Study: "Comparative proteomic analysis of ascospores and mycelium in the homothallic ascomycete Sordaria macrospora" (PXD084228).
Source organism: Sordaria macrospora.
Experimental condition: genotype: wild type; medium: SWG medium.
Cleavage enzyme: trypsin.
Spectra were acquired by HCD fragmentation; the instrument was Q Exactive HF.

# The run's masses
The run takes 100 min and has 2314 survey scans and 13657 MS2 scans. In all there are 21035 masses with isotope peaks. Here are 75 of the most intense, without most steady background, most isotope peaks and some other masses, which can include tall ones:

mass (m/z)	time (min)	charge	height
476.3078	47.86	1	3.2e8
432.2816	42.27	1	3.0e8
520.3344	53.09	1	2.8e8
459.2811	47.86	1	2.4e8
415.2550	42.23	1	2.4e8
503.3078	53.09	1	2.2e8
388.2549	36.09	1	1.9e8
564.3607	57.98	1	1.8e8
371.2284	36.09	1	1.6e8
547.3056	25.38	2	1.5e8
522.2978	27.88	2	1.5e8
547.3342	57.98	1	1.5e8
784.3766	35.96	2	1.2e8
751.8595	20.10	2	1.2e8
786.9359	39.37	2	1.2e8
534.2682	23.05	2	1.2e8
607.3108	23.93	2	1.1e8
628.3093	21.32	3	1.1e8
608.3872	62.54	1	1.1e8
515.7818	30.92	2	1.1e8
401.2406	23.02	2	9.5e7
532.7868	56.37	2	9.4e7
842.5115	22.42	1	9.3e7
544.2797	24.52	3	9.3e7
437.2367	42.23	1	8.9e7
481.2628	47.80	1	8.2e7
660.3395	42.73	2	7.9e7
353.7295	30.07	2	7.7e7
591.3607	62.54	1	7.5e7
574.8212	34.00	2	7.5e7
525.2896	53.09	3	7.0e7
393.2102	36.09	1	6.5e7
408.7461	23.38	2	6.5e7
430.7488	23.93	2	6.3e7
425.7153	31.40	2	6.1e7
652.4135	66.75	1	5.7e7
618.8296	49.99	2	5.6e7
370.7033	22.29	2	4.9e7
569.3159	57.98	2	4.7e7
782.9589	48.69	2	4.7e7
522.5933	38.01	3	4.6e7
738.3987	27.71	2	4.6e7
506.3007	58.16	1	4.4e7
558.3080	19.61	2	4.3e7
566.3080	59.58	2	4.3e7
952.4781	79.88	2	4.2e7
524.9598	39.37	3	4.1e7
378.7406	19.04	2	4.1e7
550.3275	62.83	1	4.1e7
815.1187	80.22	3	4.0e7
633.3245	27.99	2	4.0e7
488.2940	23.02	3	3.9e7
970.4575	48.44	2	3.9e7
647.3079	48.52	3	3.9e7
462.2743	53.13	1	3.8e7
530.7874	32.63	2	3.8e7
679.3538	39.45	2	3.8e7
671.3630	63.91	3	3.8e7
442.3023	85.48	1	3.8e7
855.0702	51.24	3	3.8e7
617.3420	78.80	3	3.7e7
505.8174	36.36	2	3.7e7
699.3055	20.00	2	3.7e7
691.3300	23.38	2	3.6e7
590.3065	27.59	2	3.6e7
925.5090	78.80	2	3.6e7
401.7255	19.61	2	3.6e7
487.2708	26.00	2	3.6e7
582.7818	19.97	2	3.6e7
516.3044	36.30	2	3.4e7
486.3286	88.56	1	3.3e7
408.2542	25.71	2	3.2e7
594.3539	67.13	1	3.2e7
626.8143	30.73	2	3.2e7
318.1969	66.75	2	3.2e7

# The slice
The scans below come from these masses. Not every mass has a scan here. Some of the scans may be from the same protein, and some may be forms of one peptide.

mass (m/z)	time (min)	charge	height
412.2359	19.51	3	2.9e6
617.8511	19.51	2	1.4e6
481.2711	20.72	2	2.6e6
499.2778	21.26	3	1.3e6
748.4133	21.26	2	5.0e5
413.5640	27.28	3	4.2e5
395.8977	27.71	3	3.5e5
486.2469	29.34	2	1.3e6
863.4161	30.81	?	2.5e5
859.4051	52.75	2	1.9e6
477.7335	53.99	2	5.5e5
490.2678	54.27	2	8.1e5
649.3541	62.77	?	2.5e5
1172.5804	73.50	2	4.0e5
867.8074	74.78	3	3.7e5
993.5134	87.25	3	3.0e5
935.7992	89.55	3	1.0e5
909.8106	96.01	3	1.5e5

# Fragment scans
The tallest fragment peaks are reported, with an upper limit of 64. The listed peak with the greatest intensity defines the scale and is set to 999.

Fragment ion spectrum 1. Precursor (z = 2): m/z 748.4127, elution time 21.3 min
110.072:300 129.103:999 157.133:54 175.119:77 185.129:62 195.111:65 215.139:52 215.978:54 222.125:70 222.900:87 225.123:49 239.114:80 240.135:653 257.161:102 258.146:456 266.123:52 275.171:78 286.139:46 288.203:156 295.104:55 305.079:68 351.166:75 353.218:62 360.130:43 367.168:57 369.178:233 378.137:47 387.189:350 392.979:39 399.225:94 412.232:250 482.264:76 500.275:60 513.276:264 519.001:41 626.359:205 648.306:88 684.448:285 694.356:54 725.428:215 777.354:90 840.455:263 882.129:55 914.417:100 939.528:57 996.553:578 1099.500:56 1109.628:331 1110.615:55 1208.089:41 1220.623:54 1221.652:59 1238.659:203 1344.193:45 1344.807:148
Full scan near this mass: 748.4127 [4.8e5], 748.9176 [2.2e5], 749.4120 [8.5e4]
Assigned peaks:
110.072,imm(H)
129.103,y1-H2O+
215.139,int. LT
239.114,int. TH
240.135,b2-H2O+
257.161,y2-H2O+
258.146,b2+
266.123,int. HQ
275.171,y2+
369.178,b3-H2O+
387.189,b3+
399.225,int. ELGV
412.232,y3+
482.264,b4-H2O+
500.275,b4+
513.276,y4+
626.359,y5+
725.428,y6+
840.455,y7+
939.528,y8+
996.553,y9+
1109.628,y10+
1221.652,b11+
1238.659,y11+
Putative peptide: EKELGVDVLTHQK (0.99)

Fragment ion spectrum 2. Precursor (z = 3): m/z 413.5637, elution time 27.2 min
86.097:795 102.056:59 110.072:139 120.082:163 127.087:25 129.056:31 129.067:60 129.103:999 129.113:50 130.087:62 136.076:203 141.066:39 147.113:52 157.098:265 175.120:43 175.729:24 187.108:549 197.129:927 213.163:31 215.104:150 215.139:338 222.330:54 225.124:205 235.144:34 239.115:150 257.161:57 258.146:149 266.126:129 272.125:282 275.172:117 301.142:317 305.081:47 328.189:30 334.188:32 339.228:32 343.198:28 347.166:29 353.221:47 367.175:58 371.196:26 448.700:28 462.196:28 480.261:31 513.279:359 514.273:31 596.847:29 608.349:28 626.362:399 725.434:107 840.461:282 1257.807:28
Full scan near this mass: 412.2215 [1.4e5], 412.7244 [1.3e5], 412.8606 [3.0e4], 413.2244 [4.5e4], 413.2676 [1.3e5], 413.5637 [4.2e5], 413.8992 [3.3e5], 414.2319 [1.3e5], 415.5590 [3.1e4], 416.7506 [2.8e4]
Against scan 1, the neutral mass is about 257.14 Da lighter. Recurring here: that scan's y2+, y4+, y5+, y6+ and y7+.
Assigned peaks:
86.097,imm(L/I)
102.056,a1+
110.072,imm(H)
129.103,y1-H2O+
130.087,y1-NH3+
147.113,y1+
215.139,a2+
225.124,b2-H2O+
257.161,y2-H2O+
258.146,y2-NH3+
272.125,int. GVD
275.172,y2+
328.189,int. DVL
367.175,int. THQ
371.196,int. GVDV
480.261,int. LTHQ
513.279,y4+
608.349,y5-H2O+
626.362,y5+
725.434,y6+
840.461,y7+
Putative peptide: ELGVDVLTHQK (0.99)

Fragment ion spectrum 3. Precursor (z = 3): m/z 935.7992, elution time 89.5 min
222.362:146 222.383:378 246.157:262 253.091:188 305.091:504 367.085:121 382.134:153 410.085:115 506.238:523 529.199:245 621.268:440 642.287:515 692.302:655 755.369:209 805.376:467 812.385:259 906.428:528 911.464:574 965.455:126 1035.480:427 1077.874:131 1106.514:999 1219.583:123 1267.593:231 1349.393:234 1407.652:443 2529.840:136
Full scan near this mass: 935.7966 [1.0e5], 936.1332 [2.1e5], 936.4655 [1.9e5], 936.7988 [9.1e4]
Assigned peaks:
246.157,y2+
253.091,b2+
382.134,b3+
506.238,y4+
529.199,b4+
621.268,y5+
642.287,b5+
692.302,y6+
755.369,b6+
805.376,y7+
812.385,b7+
906.428,y8+
911.464,b8+
1035.480,y9+
1106.514,y10+
1219.583,y11+
1267.593,b12-H2O+
1407.652,y13+
Putative peptide: DHEFILGVADTSITSLAETLADMEAR (0.99)

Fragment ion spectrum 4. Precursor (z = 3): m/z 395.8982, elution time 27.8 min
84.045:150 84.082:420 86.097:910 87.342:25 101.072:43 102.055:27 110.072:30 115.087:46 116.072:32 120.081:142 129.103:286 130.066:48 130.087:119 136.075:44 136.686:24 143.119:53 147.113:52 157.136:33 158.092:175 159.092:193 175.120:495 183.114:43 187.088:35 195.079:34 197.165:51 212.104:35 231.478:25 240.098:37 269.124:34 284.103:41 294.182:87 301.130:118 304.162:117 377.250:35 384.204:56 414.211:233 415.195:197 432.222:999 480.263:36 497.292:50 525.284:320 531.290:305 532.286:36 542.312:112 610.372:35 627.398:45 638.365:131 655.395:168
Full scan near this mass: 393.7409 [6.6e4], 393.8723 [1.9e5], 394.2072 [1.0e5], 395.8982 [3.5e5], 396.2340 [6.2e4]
Assigned peaks:
84.045,imm(E-H2O)
84.082,imm(K-NH3)
86.097,imm(L/I)
101.072,imm(Q)
102.055,imm(E)
158.092,y1-NH3+
159.092,imm(W)
175.120,y1+
301.130,int. WN
304.162,y2+
414.211,y3-H2O+
415.195,y3-NH3+
432.222,y3+
525.284,b4-NH3+
531.290,y4+
542.312,b4+
627.398,a5+
638.365,b5-NH3+
655.395,b5+
Putative peptide: KLWNLVQER (0.99)

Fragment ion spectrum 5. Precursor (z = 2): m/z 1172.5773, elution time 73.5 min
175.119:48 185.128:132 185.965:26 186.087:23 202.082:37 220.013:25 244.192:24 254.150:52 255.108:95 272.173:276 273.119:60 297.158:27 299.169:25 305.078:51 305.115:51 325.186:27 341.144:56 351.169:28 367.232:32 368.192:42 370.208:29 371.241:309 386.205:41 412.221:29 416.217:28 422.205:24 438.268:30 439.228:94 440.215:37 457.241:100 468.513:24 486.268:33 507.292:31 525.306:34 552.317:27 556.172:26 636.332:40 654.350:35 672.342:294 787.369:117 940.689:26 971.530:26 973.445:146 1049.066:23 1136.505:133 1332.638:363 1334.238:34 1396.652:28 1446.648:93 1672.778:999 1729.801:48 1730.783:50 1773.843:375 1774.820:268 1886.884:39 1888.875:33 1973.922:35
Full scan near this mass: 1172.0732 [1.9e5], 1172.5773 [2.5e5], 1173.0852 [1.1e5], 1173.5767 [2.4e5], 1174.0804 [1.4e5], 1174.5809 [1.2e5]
Assigned peaks:
175.119,y1+
185.128,b2+
186.087,int. AN
202.082,int. NS
255.108,int. ANS-H2O
272.173,y2+
273.119,int. ANS
299.169,int. LAN
341.144,int. PEN
370.208,b4+
371.241,y3+
386.205,int. LANS
439.228,b5-H2O+
440.215,b5-NH3+
457.241,b5+
486.268,y4+
552.317,b6-H2O+
654.350,b7-NH3+
672.342,y5+
787.369,y6+
973.445,y7+
1136.505,y8+
1332.638,y10+
1672.778,y13+
1773.843,y14+
1886.884,y15+
1973.922,y16+
Putative peptide: ALANSITPENPVYWDWDVPR picked at isotope +1 (0.99)

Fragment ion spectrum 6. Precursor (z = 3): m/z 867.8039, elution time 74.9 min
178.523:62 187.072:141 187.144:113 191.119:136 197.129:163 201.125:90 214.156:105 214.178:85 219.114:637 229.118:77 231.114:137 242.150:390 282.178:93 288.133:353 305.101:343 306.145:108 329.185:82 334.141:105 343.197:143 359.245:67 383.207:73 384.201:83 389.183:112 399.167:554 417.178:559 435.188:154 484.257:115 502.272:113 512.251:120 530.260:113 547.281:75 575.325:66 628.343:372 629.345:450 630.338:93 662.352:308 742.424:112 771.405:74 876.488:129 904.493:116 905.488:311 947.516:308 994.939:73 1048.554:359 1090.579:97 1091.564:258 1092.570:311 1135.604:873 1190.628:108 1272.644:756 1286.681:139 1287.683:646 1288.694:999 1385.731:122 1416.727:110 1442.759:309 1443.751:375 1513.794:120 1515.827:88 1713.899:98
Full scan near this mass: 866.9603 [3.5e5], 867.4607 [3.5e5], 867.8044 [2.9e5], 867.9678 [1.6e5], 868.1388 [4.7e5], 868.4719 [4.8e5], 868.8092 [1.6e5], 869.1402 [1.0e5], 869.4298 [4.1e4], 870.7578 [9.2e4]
Assigned peaks:
187.072,b2+
242.150,int. LAG
306.145,a3+
334.141,b3+
343.197,int. TLQ
359.245,y3+
417.178,b4-H2O+
435.188,b4+
530.260,b5-H2O+
575.325,y5+
662.352,y6+
771.405,b7-H2O+
876.488,y8+
905.488,b18-NH3++
947.516,y9+
1048.554,y10+
1135.604,y11+
1272.644,y12+
1385.731,y13+
1442.759,y14+
1443.751,y14+ isotope
1513.794,y15+
1713.899,y17+
Putative peptide: EGFTLQLVSLAGLHSTATISSELAR (0.99)

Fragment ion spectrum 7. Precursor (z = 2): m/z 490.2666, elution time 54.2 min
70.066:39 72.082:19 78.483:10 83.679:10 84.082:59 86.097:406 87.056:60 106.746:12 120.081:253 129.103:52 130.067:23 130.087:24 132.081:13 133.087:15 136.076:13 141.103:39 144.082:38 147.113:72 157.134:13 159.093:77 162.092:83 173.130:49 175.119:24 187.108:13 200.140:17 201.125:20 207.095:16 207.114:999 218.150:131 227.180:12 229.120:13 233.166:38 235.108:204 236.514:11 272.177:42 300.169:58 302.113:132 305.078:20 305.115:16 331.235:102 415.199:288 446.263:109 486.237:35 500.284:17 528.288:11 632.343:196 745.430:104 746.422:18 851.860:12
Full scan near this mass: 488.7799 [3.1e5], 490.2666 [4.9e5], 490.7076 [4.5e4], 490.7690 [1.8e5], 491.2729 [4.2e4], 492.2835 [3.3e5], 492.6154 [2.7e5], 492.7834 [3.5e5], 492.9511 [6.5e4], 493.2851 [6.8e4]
Assigned peaks:
84.082,imm(K-NH3)
86.097,imm(L/I)
120.081,imm(F)
129.103,y1-H2O+
130.087,y1-NH3+
147.113,y1+
159.093,imm(W)
200.140,y2-H2O+
201.125,y2-NH3+
207.114,a2+
218.150,y2+
229.120,int. DI
235.108,b2+
272.177,int. IW-CO
300.169,int. IW
302.113,int. WD
331.235,y3+
415.199,int. IWD
446.263,y4+
486.237,int. WDIA
632.343,y5+
745.430,y6+
Putative peptide: SFIWDIAK (0.99)

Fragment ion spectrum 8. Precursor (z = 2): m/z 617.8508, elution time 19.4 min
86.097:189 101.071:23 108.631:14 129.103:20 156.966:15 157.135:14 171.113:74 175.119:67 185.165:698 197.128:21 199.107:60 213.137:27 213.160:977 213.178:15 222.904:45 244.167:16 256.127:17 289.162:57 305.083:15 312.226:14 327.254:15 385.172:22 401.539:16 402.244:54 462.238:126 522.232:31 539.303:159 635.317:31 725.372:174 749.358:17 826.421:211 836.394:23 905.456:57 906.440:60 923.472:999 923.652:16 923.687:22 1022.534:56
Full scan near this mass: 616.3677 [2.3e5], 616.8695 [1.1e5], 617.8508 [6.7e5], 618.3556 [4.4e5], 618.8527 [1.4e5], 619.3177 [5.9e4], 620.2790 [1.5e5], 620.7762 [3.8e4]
Assigned peaks:
86.097,imm(L/I)
171.113,int. PT-CO
175.119,y1+
185.165,a2+
197.128,int. VP
199.107,int. PT
213.160,b2+
256.127,int. PTG
289.162,y2+
312.226,b3+
385.172,int. PTGE
402.244,y3+
462.238,y8++
522.232,int. PTGEH
539.303,y4+
635.317,int. PTGEHI
725.372,y6+
826.421,y7+
905.456,y8-H2O+
906.440,y8-NH3+
923.472,y8+
1022.534,y9+
Putative peptide: VLVPTGEHINR (0.99)

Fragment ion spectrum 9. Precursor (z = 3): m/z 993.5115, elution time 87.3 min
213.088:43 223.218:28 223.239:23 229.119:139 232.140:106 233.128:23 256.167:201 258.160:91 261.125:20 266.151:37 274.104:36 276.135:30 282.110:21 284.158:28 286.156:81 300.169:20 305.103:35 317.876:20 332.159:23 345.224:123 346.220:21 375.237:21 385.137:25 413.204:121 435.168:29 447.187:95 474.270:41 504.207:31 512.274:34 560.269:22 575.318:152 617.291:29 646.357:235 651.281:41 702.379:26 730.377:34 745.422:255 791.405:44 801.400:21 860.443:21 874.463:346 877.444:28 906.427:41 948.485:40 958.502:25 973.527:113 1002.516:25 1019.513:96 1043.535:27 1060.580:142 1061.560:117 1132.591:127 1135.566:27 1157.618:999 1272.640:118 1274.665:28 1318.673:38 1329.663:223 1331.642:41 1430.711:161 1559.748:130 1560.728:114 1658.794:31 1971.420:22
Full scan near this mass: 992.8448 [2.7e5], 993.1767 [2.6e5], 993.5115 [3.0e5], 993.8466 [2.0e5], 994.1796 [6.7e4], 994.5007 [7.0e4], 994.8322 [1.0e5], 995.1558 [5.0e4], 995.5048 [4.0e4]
Assigned peaks:
213.088,int. DP
229.119,int. DL
232.140,y2+
233.128,int. PY-CO
256.167,b3+
258.160,int. WV-CO
261.125,int. PY
266.151,int. PSV-H2O
274.104,int. TGD
276.135,int. AFG
284.158,int. PSV
286.156,int. WV
300.169,int. LW
332.159,int. PYA
345.224,y3+
413.204,int. PSVE
447.187,int. PYAD
474.270,y4+
512.274,int. PSVEV
560.269,int. PYADL
575.318,y5+
646.357,y6+
745.422,y7+
791.405,b8+
874.463,y8+
906.427,b9+
973.527,y9+
1019.513,b10+
1043.535,y10-NH3+
1060.580,y10+
1132.591,b11+
1157.618,y11+
1272.640,y12+
1318.673,b12+
1329.663,y13+
1430.711,y14+
1559.748,y15+
1658.794,y16+
Putative peptide: ALAFGPYADLLWVETGDPSVEVATELGR picked at isotope +2 (0.99)

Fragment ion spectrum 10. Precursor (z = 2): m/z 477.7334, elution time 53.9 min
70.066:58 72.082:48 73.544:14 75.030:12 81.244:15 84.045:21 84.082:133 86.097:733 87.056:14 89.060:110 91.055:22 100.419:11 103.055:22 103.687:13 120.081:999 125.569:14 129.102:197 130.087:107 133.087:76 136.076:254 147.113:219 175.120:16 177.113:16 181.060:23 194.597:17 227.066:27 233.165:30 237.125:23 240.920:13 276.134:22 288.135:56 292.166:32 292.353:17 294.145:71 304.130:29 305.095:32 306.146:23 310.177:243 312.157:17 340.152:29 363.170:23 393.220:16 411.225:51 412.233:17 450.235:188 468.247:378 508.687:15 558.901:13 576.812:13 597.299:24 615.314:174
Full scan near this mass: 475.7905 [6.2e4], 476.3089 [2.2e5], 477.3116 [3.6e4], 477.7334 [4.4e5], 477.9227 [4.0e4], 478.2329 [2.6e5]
Assigned peaks:
84.045,a1+
84.082,imm(K-NH3)
86.097,imm(L/I)
120.081,imm(F)
129.102,y1-H2O+
130.087,y1-NH3+
136.076,imm(Y)
147.113,y1+
227.066,b2+
288.135,int. FGT-H2O
292.166,y2-H2O+
306.146,int. FGT
310.177,y2+
312.157,a3+
340.152,b3+
411.225,y3+
450.235,y4-H2O+
468.247,y4+
597.299,y5-H2O+
615.314,y5+
Putative peptide: (pyro)-QDLFGTYK (0.99)

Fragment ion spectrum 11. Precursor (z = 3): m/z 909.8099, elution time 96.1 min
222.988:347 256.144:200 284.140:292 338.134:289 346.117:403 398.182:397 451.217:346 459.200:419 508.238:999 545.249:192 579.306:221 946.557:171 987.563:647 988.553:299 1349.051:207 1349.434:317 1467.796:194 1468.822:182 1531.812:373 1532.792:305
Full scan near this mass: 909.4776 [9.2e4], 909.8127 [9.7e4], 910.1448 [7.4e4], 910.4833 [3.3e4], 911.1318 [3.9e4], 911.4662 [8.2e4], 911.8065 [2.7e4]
Assigned peaks: no assignments
Putative peptide: unknown

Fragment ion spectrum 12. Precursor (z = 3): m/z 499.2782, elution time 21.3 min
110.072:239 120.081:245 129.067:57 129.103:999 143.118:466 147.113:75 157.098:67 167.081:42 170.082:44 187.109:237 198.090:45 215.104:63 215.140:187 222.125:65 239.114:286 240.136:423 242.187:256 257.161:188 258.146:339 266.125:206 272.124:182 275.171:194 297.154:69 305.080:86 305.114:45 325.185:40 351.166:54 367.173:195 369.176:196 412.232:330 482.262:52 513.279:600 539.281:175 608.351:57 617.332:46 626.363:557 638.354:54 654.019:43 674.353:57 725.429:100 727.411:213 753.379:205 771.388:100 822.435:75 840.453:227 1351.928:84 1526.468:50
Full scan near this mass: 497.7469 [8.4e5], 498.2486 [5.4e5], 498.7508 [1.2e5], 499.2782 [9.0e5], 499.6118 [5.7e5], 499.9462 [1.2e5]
Same neutral mass as scan 1, at another charge and at about the same time. The peaks in common include scan 1's b2+, y2+, y3+, y4+, y5+, y6+ and y7+.
Assigned peaks:
110.072,imm(H)
129.103,y1-H2O+
147.113,y1+
157.098,int. GV
187.109,int. VD-CO
215.104,int. VD
215.140,int. LT
239.114,int. TH
240.136,b2-H2O+
257.161,y2-H2O+
258.146,b2+
266.125,int. HQ
272.124,int. GVD
275.171,y2+
367.173,int. THQ
369.176,b3-H2O+
412.232,y3+
482.262,b4-H2O+
513.279,y4+
539.281,b5-H2O+
608.351,y5-H2O+
626.363,y5+
638.354,b6-H2O+
725.429,y6+
753.379,b7-H2O+
771.388,b7+
840.453,y7+
Putative peptide: EKELGVDVLTHQK (0.99)

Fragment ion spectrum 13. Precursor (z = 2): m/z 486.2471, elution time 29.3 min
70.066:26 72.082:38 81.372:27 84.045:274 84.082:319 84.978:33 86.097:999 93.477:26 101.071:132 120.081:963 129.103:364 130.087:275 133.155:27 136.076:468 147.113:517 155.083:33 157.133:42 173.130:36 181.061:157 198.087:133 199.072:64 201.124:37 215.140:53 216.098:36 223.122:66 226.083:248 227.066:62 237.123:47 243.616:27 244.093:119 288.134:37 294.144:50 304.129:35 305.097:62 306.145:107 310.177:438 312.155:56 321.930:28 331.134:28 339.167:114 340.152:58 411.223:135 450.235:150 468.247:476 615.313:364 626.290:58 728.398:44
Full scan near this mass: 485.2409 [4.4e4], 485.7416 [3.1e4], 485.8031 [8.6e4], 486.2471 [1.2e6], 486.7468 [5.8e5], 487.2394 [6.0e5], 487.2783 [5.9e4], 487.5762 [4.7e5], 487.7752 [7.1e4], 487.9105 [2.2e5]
Relative to scan 10, this peptide measures about 17.03 Da heavier. Recurring here: that scan's y1+, y2+, y3+, y4+ and y5+. Moved by the same mass: scan 10's b2+ to 244.093.
Assigned peaks:
84.045,imm(Q-NH3)
84.082,imm(K-NH3)
86.097,imm(L/I)
101.071,a1+
120.081,imm(F)
129.103,y1-H2O+
130.087,y1-NH3+
136.076,imm(Y)
147.113,y1+
216.098,a2+
226.083,b2-H2O+
227.066,b2-NH3+
244.093,b2+
288.134,int. FGT-H2O
306.145,int. FGT
310.177,y2+
339.167,b3-H2O+
340.152,b3-NH3+
411.223,y3+
450.235,y4-H2O+
468.247,y4+
615.313,y5+
728.398,y6+
Putative peptide: QDLFGTYK (0.99)

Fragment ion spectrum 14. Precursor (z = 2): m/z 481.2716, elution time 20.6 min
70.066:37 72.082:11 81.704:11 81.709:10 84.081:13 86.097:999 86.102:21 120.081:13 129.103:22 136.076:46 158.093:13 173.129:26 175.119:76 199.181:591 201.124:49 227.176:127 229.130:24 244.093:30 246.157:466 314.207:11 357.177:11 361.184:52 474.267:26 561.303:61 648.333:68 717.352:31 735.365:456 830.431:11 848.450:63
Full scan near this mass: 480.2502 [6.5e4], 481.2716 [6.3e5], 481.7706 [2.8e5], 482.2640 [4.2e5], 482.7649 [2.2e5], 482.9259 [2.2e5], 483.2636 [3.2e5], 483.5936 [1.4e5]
Assigned peaks:
86.097,imm(L/I)
158.093,y1-NH3+
173.129,int. LS-CO
175.119,y1+
199.181,a2+
201.124,int. LS
227.176,b2+
229.130,y2-NH3+
246.157,y2+
314.207,b3+
361.184,y3+
474.267,y4+
561.303,y5+
648.333,y6+
717.352,y7-H2O+
735.365,y7+
830.431,y8-H2O+
848.450,y8+
Putative peptide: LLSSSIDAR (0.99)

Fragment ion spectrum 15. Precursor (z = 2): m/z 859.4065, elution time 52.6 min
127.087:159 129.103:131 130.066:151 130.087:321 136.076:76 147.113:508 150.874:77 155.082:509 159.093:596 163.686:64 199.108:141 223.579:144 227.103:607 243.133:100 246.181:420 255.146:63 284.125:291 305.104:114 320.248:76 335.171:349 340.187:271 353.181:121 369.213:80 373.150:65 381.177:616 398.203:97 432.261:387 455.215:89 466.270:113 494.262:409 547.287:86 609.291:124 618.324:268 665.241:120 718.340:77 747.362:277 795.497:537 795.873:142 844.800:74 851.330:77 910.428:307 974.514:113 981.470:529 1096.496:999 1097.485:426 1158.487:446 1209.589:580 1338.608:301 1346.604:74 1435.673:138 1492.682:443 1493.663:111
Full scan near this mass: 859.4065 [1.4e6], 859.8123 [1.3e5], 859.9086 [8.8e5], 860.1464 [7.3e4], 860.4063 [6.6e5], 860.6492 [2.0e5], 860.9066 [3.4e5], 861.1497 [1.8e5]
Assigned peaks:
127.087,int. PG-CO
129.103,y1-H2O+
130.087,y1-NH3+
136.076,imm(Y)
147.113,y1+
155.082,int. PG
159.093,imm(W)
199.108,int. PE-CO
227.103,int. PE
243.133,int. EI
246.181,y2+
284.125,int. GPE
340.187,int. PEI
373.150,int. ADW
381.177,int. PGPE
432.261,y3+
455.215,int. PEID
494.262,int. PGPEI
547.287,y4+
609.291,int. PGPEID
618.324,y5+
718.340,y12++
747.362,y6+
910.428,y7+
981.470,y8+
1096.496,y9+
1209.589,y10+
1338.608,y11+
1435.673,y12+
1492.682,y13+
Putative peptide: GAPGPEIDAYEADWVK (0.99)

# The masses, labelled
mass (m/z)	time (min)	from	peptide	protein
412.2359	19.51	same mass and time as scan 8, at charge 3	VLVPTGEHINR	Isocitrate lyase (A0A8S8ZY88)
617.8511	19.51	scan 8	VLVPTGEHINR	Isocitrate lyase (A0A8S8ZY88)
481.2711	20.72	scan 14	LLSSSIDAR	Isocitrate lyase (A0A8S8ZY88)
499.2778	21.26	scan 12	EKELGVDVLTHQK	Isocitrate lyase (A0A8S8ZY88)
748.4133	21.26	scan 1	EKELGVDVLTHQK	Isocitrate lyase (A0A8S8ZY88)
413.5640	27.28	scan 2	ELGVDVLTHQK	Isocitrate lyase (A0A8S8ZY88)
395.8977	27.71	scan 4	KLWNLVQER	Isocitrate lyase (A0A8S8ZY88)
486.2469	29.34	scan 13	QDLFGTYK	Isocitrate lyase (A0A8S8ZY88)
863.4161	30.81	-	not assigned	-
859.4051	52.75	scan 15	GAPGPEIDAYEADWVK	Isocitrate lyase (A0A8S8ZY88)
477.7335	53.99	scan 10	(pyro)-QDLFGTYK	Isocitrate lyase (A0A8S8ZY88)
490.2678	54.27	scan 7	SFIWDIAK	Isocitrate lyase (A0A8S8ZY88)
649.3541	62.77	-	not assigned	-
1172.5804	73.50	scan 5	ALANSITPENPVYWDWDVPR picked at isotope +1	Isocitrate lyase (A0A8S8ZY88)
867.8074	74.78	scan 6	EGFTLQLVSLAGLHSTATISSELAR	Isocitrate lyase (A0A8S8ZY88)
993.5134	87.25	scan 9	ALAFGPYADLLWVETGDPSVEVATELGR picked at isotope +2	Isocitrate lyase (A0A8S8ZY88)
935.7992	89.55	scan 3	DHEFILGVADTSITSLAETLADMEAR	Isocitrate lyase (A0A8S8ZY88)
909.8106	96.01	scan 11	not assigned	-

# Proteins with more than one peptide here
- Scans 1, 2, 3, 4, 5, 6, 7, 8, 9, 10, 12, 13, 14 and 15: 12 peptides of Isocitrate lyase (SMACR_05989, A0A8S8ZY88). These scans cover residues 4-12, 159-169, 197-247, 269-276, 292-311, 330-357, 390-422 and 440-452 of its 486 residues.